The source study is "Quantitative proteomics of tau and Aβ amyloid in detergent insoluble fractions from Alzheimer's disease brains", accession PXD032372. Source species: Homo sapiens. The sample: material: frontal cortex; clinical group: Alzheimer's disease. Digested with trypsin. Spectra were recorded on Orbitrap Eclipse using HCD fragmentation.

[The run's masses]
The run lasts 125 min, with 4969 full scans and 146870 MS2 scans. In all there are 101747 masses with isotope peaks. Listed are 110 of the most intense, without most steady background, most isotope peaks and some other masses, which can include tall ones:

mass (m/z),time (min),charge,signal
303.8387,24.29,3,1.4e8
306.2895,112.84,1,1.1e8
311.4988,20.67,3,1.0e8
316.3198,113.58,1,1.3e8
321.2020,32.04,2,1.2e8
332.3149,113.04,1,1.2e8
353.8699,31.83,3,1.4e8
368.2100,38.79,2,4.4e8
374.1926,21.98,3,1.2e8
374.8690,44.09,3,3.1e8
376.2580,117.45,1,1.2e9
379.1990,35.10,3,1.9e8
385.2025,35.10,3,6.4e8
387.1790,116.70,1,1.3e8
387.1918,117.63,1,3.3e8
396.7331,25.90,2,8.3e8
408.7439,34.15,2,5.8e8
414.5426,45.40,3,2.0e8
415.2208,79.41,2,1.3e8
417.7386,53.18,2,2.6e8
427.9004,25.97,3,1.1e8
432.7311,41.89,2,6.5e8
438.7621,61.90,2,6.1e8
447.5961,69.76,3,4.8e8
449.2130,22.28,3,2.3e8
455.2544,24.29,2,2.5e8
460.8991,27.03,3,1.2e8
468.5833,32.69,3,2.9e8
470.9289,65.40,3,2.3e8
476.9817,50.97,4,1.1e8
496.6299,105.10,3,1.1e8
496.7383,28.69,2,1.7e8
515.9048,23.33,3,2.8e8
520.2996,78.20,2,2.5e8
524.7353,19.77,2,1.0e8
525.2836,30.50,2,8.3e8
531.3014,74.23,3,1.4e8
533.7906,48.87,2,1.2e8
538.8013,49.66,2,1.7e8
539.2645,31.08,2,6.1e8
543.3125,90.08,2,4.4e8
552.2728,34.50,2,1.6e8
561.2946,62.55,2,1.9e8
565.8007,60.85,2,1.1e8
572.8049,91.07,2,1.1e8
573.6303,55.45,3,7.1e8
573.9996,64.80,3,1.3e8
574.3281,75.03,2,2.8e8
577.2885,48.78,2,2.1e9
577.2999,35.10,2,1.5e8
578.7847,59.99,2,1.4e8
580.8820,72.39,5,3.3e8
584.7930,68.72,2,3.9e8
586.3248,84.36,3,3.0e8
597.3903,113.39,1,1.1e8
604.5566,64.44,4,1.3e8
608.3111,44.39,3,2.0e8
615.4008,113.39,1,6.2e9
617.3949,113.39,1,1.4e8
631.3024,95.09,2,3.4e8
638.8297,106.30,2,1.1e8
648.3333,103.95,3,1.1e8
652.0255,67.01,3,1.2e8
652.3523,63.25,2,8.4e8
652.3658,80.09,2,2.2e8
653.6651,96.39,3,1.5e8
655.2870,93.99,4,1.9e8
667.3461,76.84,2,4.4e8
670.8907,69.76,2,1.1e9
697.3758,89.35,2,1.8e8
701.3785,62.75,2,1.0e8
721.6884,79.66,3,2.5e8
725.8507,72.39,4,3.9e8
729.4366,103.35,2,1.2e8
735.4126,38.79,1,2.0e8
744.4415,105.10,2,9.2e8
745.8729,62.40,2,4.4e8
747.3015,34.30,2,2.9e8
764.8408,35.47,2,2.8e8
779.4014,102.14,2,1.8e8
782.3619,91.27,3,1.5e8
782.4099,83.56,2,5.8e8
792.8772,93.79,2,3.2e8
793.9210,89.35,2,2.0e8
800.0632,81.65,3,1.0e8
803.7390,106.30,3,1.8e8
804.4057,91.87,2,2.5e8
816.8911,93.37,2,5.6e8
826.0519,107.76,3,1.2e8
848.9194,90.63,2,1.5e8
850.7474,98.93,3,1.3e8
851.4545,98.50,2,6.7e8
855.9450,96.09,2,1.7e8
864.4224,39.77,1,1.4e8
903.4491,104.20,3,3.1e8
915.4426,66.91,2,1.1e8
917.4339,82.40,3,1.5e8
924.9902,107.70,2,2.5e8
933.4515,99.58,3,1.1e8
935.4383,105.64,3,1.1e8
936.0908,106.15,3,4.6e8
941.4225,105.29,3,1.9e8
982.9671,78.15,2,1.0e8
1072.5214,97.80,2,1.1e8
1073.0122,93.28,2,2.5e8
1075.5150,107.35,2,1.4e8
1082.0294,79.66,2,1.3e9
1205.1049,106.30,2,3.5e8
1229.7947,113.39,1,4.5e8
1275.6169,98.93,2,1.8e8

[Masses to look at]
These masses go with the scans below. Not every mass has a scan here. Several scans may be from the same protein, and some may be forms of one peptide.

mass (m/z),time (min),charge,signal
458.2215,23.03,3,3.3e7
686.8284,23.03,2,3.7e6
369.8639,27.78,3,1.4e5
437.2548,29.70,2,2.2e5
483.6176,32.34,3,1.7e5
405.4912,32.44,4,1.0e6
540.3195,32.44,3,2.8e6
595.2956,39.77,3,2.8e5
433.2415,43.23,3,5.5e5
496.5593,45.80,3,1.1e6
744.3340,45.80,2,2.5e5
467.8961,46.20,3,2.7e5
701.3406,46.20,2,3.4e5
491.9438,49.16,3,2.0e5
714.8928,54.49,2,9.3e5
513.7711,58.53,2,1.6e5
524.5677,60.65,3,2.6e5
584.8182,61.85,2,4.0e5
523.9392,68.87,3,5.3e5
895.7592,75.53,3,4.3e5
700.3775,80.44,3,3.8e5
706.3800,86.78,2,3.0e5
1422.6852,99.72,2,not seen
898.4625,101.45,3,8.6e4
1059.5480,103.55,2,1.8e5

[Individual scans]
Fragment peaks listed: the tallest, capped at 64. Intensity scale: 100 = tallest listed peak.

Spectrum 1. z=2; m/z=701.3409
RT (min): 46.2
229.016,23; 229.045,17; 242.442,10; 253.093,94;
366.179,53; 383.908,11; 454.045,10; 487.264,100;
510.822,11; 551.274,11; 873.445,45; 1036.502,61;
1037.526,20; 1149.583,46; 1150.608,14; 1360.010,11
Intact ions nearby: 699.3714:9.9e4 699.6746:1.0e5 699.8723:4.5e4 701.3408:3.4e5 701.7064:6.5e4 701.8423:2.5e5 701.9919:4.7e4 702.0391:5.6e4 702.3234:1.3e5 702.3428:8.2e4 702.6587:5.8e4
Call: DHLYGTLDPNTR
Probability: 90%
Source protein: Cytoplasmic dynein 1 heavy chain 1 (DYNC1H1, Q14204)
Fragment annotation: 253.09 = b2+, 366.18 = b3+, 487.26 = y4+, 873.45 = y8+, 1036.50 = y9+, 1149.58 = y10+

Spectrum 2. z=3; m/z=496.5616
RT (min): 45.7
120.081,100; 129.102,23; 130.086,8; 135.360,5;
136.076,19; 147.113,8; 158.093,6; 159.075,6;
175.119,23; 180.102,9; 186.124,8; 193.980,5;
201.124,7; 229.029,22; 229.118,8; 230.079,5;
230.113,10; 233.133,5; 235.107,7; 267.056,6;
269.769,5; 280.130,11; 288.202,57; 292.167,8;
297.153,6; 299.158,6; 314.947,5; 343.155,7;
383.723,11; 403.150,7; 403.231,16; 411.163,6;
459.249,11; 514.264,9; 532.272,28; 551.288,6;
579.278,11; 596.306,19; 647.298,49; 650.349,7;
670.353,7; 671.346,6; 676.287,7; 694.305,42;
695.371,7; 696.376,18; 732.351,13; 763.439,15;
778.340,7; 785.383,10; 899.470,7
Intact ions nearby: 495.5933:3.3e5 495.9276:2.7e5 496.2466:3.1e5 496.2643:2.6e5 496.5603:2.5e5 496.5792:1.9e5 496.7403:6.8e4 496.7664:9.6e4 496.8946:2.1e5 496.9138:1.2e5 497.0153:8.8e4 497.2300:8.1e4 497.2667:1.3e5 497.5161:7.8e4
Call: KYTGEDFDEDLR
Probability: 99%
Source protein: Cytoplasmic dynein 1 heavy chain 1 (DYNC1H1, Q14204)
Fragment annotation: 120.08 = imm F, 136.08 = imm Y, 158.09 = y1-NH3+, 159.08 = int. TG, 175.12 = y1+, 201.12 = int. DL-CO, 229.12 = int. DL, 288.20 = y2+, 292.17 = b2+, 403.23 = y3+, 514.26 = y4-H2O+, 532.27 = y4+, 579.28 = b5+, 647.30 = y5+, 676.29 = b6-H2O+, 694.31 = b6+

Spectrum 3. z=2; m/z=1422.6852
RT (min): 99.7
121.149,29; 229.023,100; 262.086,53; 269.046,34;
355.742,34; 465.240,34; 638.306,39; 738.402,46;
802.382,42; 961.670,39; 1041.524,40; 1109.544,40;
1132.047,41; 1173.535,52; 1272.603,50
Call: NM[Oxidation]ITGTAPLDGC[Carbamidomethyl]ILVVAANDGPM[Oxidation]PQTR
Probability: 60%
Source protein: Elongation factor Tu, mitochondrial (TUFM, P49411), if the peptide is right
Fragment annotation: 262.09 = b2+, 802.38 = b8+, 1173.54 = y11+, 1272.60 = y12+

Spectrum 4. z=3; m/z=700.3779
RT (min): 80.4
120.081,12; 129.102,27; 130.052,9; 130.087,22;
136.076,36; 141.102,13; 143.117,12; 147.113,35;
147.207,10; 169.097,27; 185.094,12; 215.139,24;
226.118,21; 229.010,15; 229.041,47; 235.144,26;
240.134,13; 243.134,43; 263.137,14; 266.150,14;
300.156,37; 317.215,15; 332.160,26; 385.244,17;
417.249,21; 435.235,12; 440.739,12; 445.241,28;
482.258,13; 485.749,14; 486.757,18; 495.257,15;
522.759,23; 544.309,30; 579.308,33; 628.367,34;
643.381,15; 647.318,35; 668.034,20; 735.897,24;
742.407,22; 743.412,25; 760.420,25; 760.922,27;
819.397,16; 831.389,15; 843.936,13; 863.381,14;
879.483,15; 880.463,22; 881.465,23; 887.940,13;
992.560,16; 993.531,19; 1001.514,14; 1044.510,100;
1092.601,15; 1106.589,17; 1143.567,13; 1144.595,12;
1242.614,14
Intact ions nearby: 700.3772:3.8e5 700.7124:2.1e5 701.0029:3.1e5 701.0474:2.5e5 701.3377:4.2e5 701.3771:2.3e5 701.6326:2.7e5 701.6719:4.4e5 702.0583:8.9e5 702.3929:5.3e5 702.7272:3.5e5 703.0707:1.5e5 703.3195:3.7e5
Call: LEGIPAYIVVPQTAPDC[Carbamidomethyl]KK
Probability: 99%
Source protein: Serine racemase (SRR, Q9GZT4)
Fragment annotation: 129.10 = y1-H2O+, 130.09 = y1-NH3+, 136.08 = imm Y, 147.11 = y1+, 215.14 = a2+, 243.13 = b2+, 300.16 = b3+, 332.16 = int. PAY, 435.24 = y3+, 445.24 = int. IPAY, 495.26 = int. PQTAP, 522.76 = y9++, 544.31 = int. PAYIV, 643.38 = int. PAYIVV, 647.32 = y5+, 819.40 = y7+, 843.94 = y15++, 993.53 = y18++, 1044.51 = y9+, 1143.57 = y10+

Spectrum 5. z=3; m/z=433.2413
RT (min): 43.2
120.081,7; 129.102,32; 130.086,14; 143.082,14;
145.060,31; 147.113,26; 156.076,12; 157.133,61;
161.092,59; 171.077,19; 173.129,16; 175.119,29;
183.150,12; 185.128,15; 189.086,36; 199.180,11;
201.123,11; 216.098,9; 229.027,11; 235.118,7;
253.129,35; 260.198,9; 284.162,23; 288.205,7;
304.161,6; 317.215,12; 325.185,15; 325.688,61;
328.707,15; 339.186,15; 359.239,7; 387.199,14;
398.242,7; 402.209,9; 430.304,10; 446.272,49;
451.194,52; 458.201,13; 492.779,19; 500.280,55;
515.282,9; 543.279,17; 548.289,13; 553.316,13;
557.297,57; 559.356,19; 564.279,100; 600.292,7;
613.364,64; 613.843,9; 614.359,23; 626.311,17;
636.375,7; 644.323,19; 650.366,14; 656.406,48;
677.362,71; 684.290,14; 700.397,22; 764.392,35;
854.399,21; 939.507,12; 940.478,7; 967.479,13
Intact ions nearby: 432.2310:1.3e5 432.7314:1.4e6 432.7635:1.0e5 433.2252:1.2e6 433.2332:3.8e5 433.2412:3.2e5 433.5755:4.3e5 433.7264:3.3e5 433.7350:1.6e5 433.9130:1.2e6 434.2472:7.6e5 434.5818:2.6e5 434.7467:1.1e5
Call: ALEGRDPELGLK
Probability: 99%
Source protein: Elongation factor Tu, mitochondrial (TUFM, P49411)
Fragment annotation: 129.10 = y1-H2O+, 130.09 = y1-NH3+, 147.11 = y1+, 157.13 = a2+, 185.13 = b2+, 260.20 = y2+, 317.22 = y3+, 328.71 = y6++, 430.30 = y4+, 458.20 = int. EGRD, 492.78 = y9++, 548.29 = y10-H2O++, 557.30 = y10++, 559.36 = y5+, 613.84 = y11++, 656.41 = y6+

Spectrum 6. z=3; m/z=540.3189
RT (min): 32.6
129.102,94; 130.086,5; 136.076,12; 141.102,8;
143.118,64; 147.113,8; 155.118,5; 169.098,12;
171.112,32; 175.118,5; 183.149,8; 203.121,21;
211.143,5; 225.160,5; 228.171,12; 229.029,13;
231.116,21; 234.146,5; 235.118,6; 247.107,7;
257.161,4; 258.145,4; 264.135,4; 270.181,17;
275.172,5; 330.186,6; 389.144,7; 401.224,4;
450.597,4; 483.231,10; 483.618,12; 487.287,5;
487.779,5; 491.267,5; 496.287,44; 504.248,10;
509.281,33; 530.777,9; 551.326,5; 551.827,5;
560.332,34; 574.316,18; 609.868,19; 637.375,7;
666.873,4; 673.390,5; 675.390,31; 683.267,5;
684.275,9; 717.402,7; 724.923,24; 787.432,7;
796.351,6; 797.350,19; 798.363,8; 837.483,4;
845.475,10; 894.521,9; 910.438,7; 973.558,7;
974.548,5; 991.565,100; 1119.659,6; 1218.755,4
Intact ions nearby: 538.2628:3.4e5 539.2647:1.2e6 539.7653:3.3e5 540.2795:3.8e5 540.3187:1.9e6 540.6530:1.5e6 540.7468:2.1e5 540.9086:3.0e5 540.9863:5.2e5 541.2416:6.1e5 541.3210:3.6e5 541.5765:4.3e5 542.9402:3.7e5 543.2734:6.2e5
Call: GLVMVKPGSIKPHQK
Probability: 99%
Source protein: Elongation factor Tu, mitochondrial (TUFM, P49411)
Fragment annotation: 129.10 = y1-H2O+, 130.09 = y1-NH3+, 143.12 = a2+, 147.11 = y1+, 171.11 = b2+, 203.12 = int. VM-CO, 228.17 = int. VK, 231.12 = int. VM, 235.12 = int. PH, 257.16 = y2-H2O+, 258.15 = y2-NH3+, 270.18 = b3+, 275.17 = y2+, 330.19 = int. VMV, 401.22 = b4+, 450.60 = y12+++, 483.62 = y13+++, 487.29 = y9-H2O++, 487.78 = y9-NH3++, 496.29 = y9++, 509.28 = y4+, 551.33 = y10-H2O++, 551.83 = y10-NH3++, 560.33 = y10++, 609.87 = y11++, 637.38 = y5+, 666.87 = y12-NH3++, 675.39 = y12++, 724.92 = y13++, 837.48 = y7+, 894.52 = y8+, 973.56 = y9-H2O+, 974.55 = y9-NH3+, 991.57 = y9+, 1119.66 = y10+

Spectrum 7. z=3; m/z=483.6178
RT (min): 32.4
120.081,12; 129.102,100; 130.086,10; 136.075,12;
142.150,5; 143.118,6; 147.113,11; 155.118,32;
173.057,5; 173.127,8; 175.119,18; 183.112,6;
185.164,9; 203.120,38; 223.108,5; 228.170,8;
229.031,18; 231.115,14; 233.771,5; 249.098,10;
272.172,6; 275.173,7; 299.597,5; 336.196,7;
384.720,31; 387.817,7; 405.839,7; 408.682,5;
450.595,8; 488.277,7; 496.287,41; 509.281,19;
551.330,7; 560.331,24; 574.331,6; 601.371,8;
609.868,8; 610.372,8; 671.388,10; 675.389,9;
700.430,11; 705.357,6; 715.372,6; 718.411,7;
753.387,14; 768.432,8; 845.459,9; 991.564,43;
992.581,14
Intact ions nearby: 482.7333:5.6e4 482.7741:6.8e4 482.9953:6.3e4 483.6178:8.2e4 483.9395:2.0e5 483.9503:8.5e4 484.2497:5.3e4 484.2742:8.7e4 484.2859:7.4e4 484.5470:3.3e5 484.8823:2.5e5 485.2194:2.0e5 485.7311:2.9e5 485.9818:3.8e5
Relative to scan 6, the neutral mass is about 170.10 Da lighter. The peaks in common include that scan's y2+, y4+, y9+, y9++, y10++, y11++, y12++ and y12+++. Moved by the same mass: that scan's b4+ to 231.12 (b2+ here).
Call: VMVKPGSIKPHQK
Probability: 99%
Source protein: Elongation factor Tu, mitochondrial (TUFM, P49411)
Fragment annotation: 129.10 = y1-H2O+, 130.09 = y1-NH3+, 147.11 = y1+, 203.12 = a2+, 231.12 = b2+, 275.17 = y2+, 450.60 = y12+++, 496.29 = y9++, 509.28 = y4+, 551.33 = y10-H2O++, 560.33 = y10++, 609.87 = y11++, 610.37 = y11++ 13C, 675.39 = y12++, 991.56 = y9+

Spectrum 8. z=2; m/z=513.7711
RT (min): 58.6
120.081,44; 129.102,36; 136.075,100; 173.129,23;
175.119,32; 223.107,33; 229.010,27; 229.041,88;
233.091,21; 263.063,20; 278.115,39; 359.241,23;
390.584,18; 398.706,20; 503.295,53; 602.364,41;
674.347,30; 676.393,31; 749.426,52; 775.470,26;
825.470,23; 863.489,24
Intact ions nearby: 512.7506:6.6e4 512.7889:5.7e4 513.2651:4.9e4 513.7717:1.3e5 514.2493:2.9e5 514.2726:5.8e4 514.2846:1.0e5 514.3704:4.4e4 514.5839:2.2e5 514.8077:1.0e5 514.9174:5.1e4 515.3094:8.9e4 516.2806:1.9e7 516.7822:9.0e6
Call: YNFVLTNR
Probability: 99%
Source protein: Receptor-type tyrosine-protein phosphatase S (PTPRS, Q13332)
Fragment annotation: 120.08 = imm F, 136.08 = imm Y, 175.12 = y1+, 278.12 = b2+, 503.30 = y4+, 602.36 = y5+, 749.43 = y6+, 863.49 = y7+

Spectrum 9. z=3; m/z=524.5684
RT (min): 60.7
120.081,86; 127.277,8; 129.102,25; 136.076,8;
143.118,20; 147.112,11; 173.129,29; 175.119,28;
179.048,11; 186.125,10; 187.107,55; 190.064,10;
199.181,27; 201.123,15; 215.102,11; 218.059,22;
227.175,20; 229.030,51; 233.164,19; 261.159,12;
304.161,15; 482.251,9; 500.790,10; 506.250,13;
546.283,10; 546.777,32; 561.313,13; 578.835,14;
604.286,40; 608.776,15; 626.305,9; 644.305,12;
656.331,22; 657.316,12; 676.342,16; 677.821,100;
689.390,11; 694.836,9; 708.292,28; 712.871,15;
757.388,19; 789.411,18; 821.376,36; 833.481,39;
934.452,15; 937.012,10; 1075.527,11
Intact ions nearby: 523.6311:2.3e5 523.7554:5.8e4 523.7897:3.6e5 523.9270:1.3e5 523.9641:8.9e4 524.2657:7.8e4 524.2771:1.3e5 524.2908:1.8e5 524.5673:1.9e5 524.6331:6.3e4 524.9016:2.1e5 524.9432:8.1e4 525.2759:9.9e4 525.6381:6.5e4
Call: GC[Carbamidomethyl]FDEFNRLEER
Probability: 99%
Source protein: Cytoplasmic dynein 1 heavy chain 1 (DYNC1H1, Q14204)
Fragment annotation: 120.08 = imm F, 175.12 = y1+, 190.06 = a2+, 218.06 = b2+, 304.16 = y2+, 482.25 = y7++, 546.28 = y4+, 546.78 = y8++, 604.29 = y9++, 677.82 = y10++

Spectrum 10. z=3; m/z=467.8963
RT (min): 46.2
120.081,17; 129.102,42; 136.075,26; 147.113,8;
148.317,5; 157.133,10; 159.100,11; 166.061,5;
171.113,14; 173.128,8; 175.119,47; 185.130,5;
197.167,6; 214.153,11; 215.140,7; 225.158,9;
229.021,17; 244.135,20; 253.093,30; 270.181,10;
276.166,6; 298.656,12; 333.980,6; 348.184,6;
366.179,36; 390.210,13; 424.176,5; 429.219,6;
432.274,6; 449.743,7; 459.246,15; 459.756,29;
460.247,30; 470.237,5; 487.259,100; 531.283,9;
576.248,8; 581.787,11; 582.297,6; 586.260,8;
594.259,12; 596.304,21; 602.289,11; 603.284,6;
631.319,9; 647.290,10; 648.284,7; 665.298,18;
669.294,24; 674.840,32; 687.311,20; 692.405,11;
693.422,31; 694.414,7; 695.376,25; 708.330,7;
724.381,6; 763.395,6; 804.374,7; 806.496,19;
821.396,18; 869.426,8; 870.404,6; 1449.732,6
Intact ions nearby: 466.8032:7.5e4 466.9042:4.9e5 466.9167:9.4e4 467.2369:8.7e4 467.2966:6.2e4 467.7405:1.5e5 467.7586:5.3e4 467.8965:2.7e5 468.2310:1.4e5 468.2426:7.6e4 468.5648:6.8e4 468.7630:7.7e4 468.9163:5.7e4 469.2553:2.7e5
The same neutral mass as scan 1, in a different charge state and at about the same time. Shared peaks include that scan's b2+, b3+ and y4+.
Call: DHLYGTLDPNTR
Probability: 99%
Source protein: Cytoplasmic dynein 1 heavy chain 1 (DYNC1H1, Q14204)
Fragment annotation: 136.08 = imm Y, 175.12 = y1+, 244.14 = y4++, 253.09 = b2+, 276.17 = y2+, 366.18 = b3+, 390.21 = y3+, 470.24 = y4-NH3+, 487.26 = y4+, 586.26 = b5+, 602.29 = y5+, 669.29 = b6-H2O+, 687.31 = b6+

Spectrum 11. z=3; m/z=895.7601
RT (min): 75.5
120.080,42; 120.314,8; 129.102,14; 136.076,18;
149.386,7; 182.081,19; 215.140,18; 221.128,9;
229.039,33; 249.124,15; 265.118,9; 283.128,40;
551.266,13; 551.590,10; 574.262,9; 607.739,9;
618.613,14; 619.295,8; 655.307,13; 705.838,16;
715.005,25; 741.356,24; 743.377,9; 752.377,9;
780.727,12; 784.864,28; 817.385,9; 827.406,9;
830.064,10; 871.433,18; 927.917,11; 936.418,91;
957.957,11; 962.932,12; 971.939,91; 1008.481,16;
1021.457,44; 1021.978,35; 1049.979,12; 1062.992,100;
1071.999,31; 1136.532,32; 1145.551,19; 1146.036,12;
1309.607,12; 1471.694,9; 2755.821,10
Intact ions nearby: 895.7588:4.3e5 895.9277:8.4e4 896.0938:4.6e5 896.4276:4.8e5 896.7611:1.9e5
Call: SRQELEQHSVDTASTSDAVTFITY
Probability: 99%
Source protein: Cytoplasmic dynein 1 heavy chain 1 (DYNC1H1, Q14204)
Fragment annotation: 120.08 = imm F, 136.08 = imm Y, 182.08 = y1+, 215.14 = int. IT, 221.13 = int. TF-CO, 249.12 = int. TF, 265.12 = y2-H2O+, 283.13 = y2+, 655.31 = b11++, 705.84 = b12++, 741.36 = b13++, 743.38 = b6+, 784.86 = b14++, 871.43 = b7+, 927.92 = b17-NH3++, 936.42 = b17++, 962.93 = b18-H2O++, 971.94 = b18++, 1008.48 = b8+, 1021.46 = b19++, 1062.99 = b20-H2O++, 1072.00 = b20++, 1136.53 = b21-H2O++, 1145.55 = b21++, 1309.61 = b11+

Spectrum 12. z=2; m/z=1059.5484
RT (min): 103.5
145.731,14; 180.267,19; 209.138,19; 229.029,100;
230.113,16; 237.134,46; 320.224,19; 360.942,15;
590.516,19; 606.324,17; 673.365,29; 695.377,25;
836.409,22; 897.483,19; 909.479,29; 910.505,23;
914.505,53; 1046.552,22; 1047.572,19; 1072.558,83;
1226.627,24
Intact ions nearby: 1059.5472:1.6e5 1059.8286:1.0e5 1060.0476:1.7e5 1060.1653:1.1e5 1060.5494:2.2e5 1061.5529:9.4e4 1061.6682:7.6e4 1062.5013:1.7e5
Call: HVPVVYVDYPGPASLTQIY
Probability: 90%
Source protein: Cytoplasmic dynein 1 heavy chain 1 (DYNC1H1, Q14204)
Fragment annotation: 209.14 = a2+, 237.13 = b2+, 695.38 = b6+, 909.48 = b8+, 1046.55 = y10+, 1072.56 = b9+, 1226.63 = b11+

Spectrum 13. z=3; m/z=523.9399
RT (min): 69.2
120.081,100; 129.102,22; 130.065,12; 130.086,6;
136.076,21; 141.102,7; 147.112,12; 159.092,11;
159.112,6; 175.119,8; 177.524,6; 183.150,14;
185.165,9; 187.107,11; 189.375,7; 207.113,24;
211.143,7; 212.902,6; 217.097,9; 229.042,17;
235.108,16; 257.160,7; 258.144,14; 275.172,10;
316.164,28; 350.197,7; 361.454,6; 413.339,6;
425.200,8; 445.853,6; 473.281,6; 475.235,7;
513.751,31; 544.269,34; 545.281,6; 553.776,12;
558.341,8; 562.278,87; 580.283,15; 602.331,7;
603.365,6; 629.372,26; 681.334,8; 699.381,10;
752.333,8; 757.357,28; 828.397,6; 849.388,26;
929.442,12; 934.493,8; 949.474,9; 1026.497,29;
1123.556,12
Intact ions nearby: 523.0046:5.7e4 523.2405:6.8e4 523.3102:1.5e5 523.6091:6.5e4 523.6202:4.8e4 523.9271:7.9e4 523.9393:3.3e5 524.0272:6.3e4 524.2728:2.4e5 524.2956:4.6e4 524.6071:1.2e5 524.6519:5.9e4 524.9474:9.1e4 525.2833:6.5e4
Call: FSVLPPTFHPGDQK
Probability: 99%
Source protein: Receptor-type tyrosine-protein phosphatase S (PTPRS, Q13332)
Fragment annotation: 120.08 = imm F, 129.10 = y1-H2O+, 130.09 = y1-NH3+, 147.11 = y1+, 159.11 = int. SV-CO, 183.15 = int. LP-CO, 187.11 = int. SV, 207.11 = a2+, 211.14 = int. LP, 217.10 = b2-H2O+, 235.11 = b2+, 257.16 = y2-H2O+, 258.14 = y2-NH3+, 275.17 = y2+, 316.16 = b3-H2O+, 513.75 = y9++, 544.27 = y5+, 553.78 = y10-NH3++, 562.28 = y10++, 580.28 = int. PPTFH, 681.33 = y6+, 828.40 = y7+, 929.44 = y8+, 1026.50 = y9+, 1123.56 = y10+

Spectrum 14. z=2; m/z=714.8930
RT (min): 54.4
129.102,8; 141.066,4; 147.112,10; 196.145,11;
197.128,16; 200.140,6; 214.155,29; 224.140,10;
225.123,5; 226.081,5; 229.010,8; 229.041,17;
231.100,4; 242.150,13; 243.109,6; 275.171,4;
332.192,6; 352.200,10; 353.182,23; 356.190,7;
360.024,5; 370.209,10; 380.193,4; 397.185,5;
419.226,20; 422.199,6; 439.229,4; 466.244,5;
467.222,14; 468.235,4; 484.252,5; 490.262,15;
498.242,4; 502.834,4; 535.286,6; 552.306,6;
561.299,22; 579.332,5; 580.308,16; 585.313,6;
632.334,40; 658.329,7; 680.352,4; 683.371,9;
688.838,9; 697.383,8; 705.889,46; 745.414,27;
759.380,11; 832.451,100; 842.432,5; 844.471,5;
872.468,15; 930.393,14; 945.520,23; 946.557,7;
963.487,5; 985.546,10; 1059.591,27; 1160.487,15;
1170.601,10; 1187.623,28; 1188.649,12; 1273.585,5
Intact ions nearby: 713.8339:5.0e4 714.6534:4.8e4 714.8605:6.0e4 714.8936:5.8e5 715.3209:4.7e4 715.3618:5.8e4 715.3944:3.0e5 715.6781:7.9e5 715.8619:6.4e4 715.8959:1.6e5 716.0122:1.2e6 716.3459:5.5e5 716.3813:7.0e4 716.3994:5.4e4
Call: QLQNISLAAASGGAK
Probability: 99%
Source protein: Cytoplasmic dynein 1 heavy chain 1 (DYNC1H1, Q14204)
Fragment annotation: 129.10 = y1-H2O+, 147.11 = y1+, 200.14 = y2-H2O+, 214.16 = a2+, 224.14 = b2-H2O+, 225.12 = b2-NH3+, 242.15 = b2+, 243.11 = int. QN, 275.17 = y3+, 332.19 = y4+, 352.20 = b3-H2O+, 353.18 = b3-NH3+, 356.19 = int. LQN, 370.21 = b3+, 419.23 = y5+, 466.24 = b4-H2O+, 467.22 = b4-NH3+, 484.25 = b4+, 490.26 = y6+, 561.30 = y7+, 579.33 = b5-H2O+, 580.31 = b5-NH3+, 585.31 = y13-H2O++, 632.33 = y8+, 705.89 = precursor-H2O++, 745.41 = y9+, 832.45 = y10+, 1059.59 = y12+, 1170.60 = y13-NH3+, 1187.62 = y13+
Probable second peptide in the scan: RPEFQTLLTESESEHGER (3+, m/z 715.68): 498.24 = y4+, 658.33 = b5+, 759.38 = b6+, 872.47 = b7+, 930.39 = y8+, 985.55 = b8+, 1160.49 = y10+

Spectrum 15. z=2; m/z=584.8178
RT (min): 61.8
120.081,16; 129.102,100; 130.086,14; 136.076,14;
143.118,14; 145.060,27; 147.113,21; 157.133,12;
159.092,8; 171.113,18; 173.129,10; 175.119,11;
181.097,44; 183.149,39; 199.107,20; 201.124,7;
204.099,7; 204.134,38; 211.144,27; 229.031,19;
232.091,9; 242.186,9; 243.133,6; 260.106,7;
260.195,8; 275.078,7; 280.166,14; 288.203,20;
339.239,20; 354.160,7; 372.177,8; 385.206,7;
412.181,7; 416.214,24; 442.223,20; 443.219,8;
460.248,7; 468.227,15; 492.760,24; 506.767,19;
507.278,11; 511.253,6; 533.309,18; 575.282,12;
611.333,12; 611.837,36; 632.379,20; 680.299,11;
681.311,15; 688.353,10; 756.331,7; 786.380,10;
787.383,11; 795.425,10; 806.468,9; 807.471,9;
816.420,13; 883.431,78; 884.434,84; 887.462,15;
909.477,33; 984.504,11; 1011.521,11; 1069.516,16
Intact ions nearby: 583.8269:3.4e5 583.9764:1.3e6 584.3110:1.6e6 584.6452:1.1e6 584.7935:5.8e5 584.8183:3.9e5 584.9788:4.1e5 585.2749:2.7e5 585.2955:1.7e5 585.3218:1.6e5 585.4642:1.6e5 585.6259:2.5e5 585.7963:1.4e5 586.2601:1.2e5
Call: ALPAQLDGDLR
Probability: 90%
Source protein: E3 ubiquitin-protein ligase NEURL1 (NEURL1, O76050)
Fragment annotation: 157.13 = a2+, 175.12 = y1+, 288.20 = y2+, 443.22 = y4-NH3+, 460.25 = y4+, 492.76 = y9++, 575.28 = y5+, 688.35 = y6+, 816.42 = y7+, 887.46 = y8+, 984.50 = y9+
Probable second peptide in the scan: VC[Carbamidomethyl]NYVSWIK (2+, m/z 584.79): 147.11 = y1+, 260.11 = b2+, 260.20 = y2+, 533.31 = y4+, 632.38 = y5+, 909.48 = y7+, 1069.52 = y8+

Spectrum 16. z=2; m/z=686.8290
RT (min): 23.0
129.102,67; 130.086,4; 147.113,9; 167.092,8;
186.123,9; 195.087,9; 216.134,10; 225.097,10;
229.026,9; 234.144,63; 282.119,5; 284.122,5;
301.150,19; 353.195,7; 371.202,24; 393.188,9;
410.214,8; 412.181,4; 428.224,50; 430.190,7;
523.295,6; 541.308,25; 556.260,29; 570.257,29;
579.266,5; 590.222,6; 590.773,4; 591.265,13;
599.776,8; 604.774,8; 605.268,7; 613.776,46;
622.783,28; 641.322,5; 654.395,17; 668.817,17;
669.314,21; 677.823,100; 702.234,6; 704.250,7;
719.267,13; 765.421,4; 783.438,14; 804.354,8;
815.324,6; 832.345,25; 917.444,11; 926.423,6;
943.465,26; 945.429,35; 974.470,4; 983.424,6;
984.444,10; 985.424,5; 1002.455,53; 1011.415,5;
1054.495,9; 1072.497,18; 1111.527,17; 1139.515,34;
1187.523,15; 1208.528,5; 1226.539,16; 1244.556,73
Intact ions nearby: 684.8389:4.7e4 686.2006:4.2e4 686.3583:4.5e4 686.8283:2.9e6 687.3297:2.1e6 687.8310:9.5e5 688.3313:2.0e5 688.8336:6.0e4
Call: KGDEC[Carbamidomethyl]ELLGHSK
Probability: 99%
Source protein: Elongation factor Tu, mitochondrial (TUFM, P49411)
Fragment annotation: 129.10 = y1-H2O+, 130.09 = y1-NH3+, 147.11 = y1+, 167.09 = int. GH-CO, 186.12 = b2+, 195.09 = int. GH, 216.13 = y2-H2O+, 225.10 = int. HS, 234.14 = y2+, 282.12 = int. GHS, 284.12 = b3-NH3+, 301.15 = b3+, 353.20 = y3-H2O+, 371.20 = y3+, 410.21 = y4-H2O+, 412.18 = b4-H2O+, 428.22 = y4+, 430.19 = b4+, 523.30 = y5-H2O+, 541.31 = y5+, 570.26 = b10++, 590.22 = b5+, 604.77 = b11-H2O++, 605.27 = b11-NH3++, 613.78 = b11++, 622.78 = y11++, 654.40 = y6+, 677.82 = precursor-H2O++, 702.23 = b6-NH3+, 719.27 = b6+, 765.42 = y7-H2O+, 783.44 = y7+, 804.35 = a7+, 815.32 = b7-NH3+, 832.35 = b7+, 917.44 = a8+, 943.47 = y8+, 945.43 = b8+, 984.44 = b9-H2O+, 985.42 = b9-NH3+, 1002.46 = b9+, 1054.50 = y9-H2O+, 1072.50 = y9+, 1139.52 = b10+, 1187.52 = y10+, 1208.53 = b11-H2O+, 1226.54 = b11+, 1244.56 = y11+

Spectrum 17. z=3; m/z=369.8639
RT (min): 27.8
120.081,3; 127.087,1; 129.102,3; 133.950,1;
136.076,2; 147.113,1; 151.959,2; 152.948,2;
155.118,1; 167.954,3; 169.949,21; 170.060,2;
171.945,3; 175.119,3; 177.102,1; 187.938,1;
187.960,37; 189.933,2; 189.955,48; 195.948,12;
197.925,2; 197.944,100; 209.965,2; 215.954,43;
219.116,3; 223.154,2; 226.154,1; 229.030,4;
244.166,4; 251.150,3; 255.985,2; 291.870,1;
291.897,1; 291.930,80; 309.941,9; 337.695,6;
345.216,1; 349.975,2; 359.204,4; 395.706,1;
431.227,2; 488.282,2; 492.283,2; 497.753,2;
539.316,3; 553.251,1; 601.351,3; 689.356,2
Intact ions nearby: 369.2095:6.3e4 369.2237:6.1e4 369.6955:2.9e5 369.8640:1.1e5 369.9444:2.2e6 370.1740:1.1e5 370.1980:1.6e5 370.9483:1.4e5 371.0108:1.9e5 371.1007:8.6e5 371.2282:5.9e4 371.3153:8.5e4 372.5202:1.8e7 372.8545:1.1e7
Call: LGFTSKDPSR
Probability: 90%
Source protein: E3 ubiquitin-protein ligase NEURL1 (NEURL1, O76050)
Fragment annotation: 120.08 = imm F, 175.12 = y1+, 359.20 = y3+, 395.71 = y7++, 497.75 = y9++, 689.36 = y6+

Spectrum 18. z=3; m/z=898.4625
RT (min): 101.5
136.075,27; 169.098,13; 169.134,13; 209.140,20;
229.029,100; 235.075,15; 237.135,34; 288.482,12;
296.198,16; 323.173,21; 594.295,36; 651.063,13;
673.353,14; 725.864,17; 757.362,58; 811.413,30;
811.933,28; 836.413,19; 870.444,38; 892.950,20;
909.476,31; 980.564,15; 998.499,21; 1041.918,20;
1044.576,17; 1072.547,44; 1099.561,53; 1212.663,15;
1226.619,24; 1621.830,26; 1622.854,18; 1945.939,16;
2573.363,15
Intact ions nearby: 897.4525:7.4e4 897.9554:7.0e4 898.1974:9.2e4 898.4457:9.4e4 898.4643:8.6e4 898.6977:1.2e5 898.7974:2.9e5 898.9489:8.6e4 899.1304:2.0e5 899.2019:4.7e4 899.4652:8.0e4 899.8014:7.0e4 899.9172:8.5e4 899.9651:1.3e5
Relative to scan 12, the neutral mass is about 575.28 Da heavier. Recurring here: scan 12's b2+, b8+, b9+ and b11+. Shifted by that mass: scan 12's y10+ to 1621.83 (y15+ here).
Call: HVPVVYVDYPGPASLTQIYGTFNR
Probability: 90%
Source protein: Cytoplasmic dynein 1 heavy chain 1 (DYNC1H1, Q14204)
Fragment annotation: 136.08 = imm Y, 169.10 = int. PA, 209.14 = a2+, 237.14 = b2+, 296.20 = int. VPV, 323.17 = int. PGPA, 594.30 = y5+, 673.35 = int. PVVYVD, 725.86 = y13-NH3++, 757.36 = y6+, 811.41 = y15++, 870.44 = y7+, 892.95 = y16++, 909.48 = b8+, 998.50 = y8+, 1072.55 = b9+, 1099.56 = y9+, 1226.62 = b11+, 1621.83 = y15+

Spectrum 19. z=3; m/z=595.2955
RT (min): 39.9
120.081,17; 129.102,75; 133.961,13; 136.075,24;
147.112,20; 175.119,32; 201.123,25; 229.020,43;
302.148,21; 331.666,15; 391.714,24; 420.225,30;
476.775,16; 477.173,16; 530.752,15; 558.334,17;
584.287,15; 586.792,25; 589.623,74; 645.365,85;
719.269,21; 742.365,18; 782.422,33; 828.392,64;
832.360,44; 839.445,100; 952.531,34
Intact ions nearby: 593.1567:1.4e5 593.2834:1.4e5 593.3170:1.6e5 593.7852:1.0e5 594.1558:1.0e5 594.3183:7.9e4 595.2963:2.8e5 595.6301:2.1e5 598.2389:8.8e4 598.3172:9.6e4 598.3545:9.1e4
Relative to scan 16, the neutral mass is about 411.22 Da heavier. The peaks in common include scan 16's b6+ and b7+. Shifted by that mass: scan 16's y1+ to 558.33 (y4+ here), y2+ to 645.37 (y5+ here), y3+ to 782.42 (y6+ here), y4+ to 839.45 (y7+ here), y5+ to 952.53 (y8+ here).
Call: KGDEC[Carbamidomethyl]ELLGHSK[Formyl]NIR
Probability: 85%
Source protein: Elongation factor Tu, mitochondrial (TUFM, P49411)
Fragment annotation: 175.12 = y1+, 391.71 = y6++, 420.23 = y7++, 476.78 = y8++, 558.33 = y4+, 589.62 = precursor-NH3+++, 645.37 = y5+, 719.27 = b6+, 742.37 = y12++, 782.42 = y6+, 828.39 = y14++, 832.36 = b7+, 839.45 = y7+, 952.53 = y8+

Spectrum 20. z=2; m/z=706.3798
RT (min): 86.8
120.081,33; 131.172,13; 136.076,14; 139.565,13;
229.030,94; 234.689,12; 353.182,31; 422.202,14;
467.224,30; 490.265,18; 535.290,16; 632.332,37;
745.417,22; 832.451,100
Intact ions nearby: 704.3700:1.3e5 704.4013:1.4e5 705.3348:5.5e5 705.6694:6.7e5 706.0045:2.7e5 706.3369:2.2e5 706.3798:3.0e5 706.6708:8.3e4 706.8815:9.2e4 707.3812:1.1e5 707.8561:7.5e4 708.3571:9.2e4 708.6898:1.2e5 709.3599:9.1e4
Relative to scan 14, this peptide measures about 17.03 Da lighter. Recurring here: scan 14's y6+, y8+, y9+ and y10+. Moved by the same mass: that scan's b3+ to 353.18, b4+ to 467.22.
Call: [Gln->pyro-Glu]-QLQNISLAAASGGAK
Probability: 90%
Source protein: Cytoplasmic dynein 1 heavy chain 1 (DYNC1H1, Q14204)
Fragment annotation: 353.18 = b3+, 467.22 = b4+, 490.27 = y6+, 632.33 = y8+, 745.42 = y9+, 832.45 = y10+

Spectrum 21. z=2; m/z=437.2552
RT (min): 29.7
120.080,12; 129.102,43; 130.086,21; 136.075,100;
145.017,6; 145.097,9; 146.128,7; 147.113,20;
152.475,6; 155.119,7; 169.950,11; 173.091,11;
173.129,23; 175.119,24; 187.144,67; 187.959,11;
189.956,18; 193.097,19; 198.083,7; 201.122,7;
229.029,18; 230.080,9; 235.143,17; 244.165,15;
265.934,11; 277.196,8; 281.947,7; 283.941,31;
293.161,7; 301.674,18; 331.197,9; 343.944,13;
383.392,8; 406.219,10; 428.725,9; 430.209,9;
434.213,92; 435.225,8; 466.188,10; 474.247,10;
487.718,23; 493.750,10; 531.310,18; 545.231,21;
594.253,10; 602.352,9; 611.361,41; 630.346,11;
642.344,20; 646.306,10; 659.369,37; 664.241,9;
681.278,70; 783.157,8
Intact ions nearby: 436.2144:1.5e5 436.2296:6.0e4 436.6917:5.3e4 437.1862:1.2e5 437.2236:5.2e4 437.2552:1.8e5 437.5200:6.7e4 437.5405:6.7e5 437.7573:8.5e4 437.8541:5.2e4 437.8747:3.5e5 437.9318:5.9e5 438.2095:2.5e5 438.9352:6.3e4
Call: TLQSISPK
Probability: 98%
Source protein: a variant or close relative of Receptor-type tyrosine-protein phosphatase S (PTPRS, Q13332)
Fragment annotation: 129.10 = y1-H2O+, 130.09 = y1-NH3+, 147.11 = y1+, 187.14 = a2+, 244.17 = y2+, 331.20 = y3+, 531.31 = y5+, 602.35 = a6+, 630.35 = b6+, 642.34 = y6-NH3+, 659.37 = y6+

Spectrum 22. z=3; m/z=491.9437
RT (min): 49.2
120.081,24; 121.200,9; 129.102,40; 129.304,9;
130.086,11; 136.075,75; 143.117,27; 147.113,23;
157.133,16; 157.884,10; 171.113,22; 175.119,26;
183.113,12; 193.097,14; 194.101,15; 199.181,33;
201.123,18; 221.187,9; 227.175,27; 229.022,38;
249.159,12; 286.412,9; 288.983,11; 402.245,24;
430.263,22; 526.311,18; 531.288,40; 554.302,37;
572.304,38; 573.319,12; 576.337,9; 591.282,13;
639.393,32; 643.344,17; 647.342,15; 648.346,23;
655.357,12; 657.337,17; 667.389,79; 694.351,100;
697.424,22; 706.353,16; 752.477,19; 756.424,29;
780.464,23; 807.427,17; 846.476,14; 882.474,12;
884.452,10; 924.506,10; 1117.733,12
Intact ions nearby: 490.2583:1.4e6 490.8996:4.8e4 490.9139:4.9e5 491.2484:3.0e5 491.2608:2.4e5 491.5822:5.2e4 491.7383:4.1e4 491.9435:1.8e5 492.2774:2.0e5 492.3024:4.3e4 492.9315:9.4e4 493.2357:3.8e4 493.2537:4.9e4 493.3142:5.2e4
Call: SNRPVLIYEQVR
Probability: 99%
Source protein: E3 ubiquitin-protein ligase NEURL1 (NEURL1, O76050)
Fragment annotation: 136.08 = imm Y, 175.12 = y1+, 402.25 = y3+, 526.31 = a5+, 531.29 = y4+, 554.30 = b5+, 639.39 = a6+, 667.39 = b6+, 694.35 = y5+, 752.48 = a7+, 780.46 = b7+, 807.43 = y6+

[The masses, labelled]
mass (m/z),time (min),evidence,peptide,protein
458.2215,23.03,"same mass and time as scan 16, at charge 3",KGDEC[Carbamidomethyl]ELLGHSK,TUFM
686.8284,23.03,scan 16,KGDEC[Carbamidomethyl]ELLGHSK,TUFM
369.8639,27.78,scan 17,LGFTSKDPSR,NEURL1
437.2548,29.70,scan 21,TLQSISPK,a variant or close relative of PTPRS
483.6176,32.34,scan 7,VMVKPGSIKPHQK,TUFM
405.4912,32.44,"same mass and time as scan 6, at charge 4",GLVMVKPGSIKPHQK,TUFM
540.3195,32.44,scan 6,GLVMVKPGSIKPHQK,TUFM
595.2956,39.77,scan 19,KGDEC[Carbamidomethyl]ELLGHSK[Formyl]NIR,TUFM
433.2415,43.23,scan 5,ALEGRDPELGLK,TUFM
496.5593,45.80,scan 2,KYTGEDFDEDLR,DYNC1H1
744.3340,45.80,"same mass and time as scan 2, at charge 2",KYTGEDFDEDLR,DYNC1H1
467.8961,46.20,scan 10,DHLYGTLDPNTR,DYNC1H1
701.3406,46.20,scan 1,DHLYGTLDPNTR,DYNC1H1
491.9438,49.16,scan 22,SNRPVLIYEQVR,NEURL1
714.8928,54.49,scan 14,QLQNISLAAASGGAK,DYNC1H1
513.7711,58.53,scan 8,YNFVLTNR,PTPRS
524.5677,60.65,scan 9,GC[Carbamidomethyl]FDEFNRLEER,DYNC1H1
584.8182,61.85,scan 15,ALPAQLDGDLR,NEURL1
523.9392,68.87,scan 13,FSVLPPTFHPGDQK,PTPRS
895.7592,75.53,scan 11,SRQELEQHSVDTASTSDAVTFITY,DYNC1H1
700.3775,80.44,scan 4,LEGIPAYIVVPQTAPDC[Carbamidomethyl]KK,SRR
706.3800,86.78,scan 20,[Gln->pyro-Glu]-QLQNISLAAASGGAK,DYNC1H1
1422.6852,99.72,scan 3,NM[Oxidation]ITGTAPLDGC[Carbamidomethyl]ILVVAANDGPM[Oxidation]PQTR (uncertain),"TUFM, if the peptide is right"
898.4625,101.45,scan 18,HVPVVYVDYPGPASLTQIYGTFNR,DYNC1H1
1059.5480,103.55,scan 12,HVPVVYVDYPGPASLTQIY,DYNC1H1

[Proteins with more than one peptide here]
- Scans 1, 2, 9, 10, 11, 12, 14, 18 and 20: 7 peptides of Cytoplasmic dynein 1 heavy chain 1 (DYNC1H1, Q14204). These scans cover residues 1149-1172, 1955-1966, 2262-2273, 2730-2753, 2966-2977 and 4488-4502 of its 4646 residues.
- Scans 5, 6, 7, 16 and 19: 5 peptides of Elongation factor Tu, mitochondrial (TUFM, P49411). These scans cover residues 226-237, 289-303 and 340-354 of its 455 residues. Scan 3 may belong here too.
- Scans 8, 13 and 21: 3 peptides of Receptor-type tyrosine-protein phosphatase S (PTPRS, Q13332) or of its close relatives.
- Scans 15, 17 and 22: 3 peptides of E3 ubiquitin-protein ligase NEURL1 (NEURL1, O76050). These scans cover residues 96-107, 123-132 and 285-295 of its 574 residues.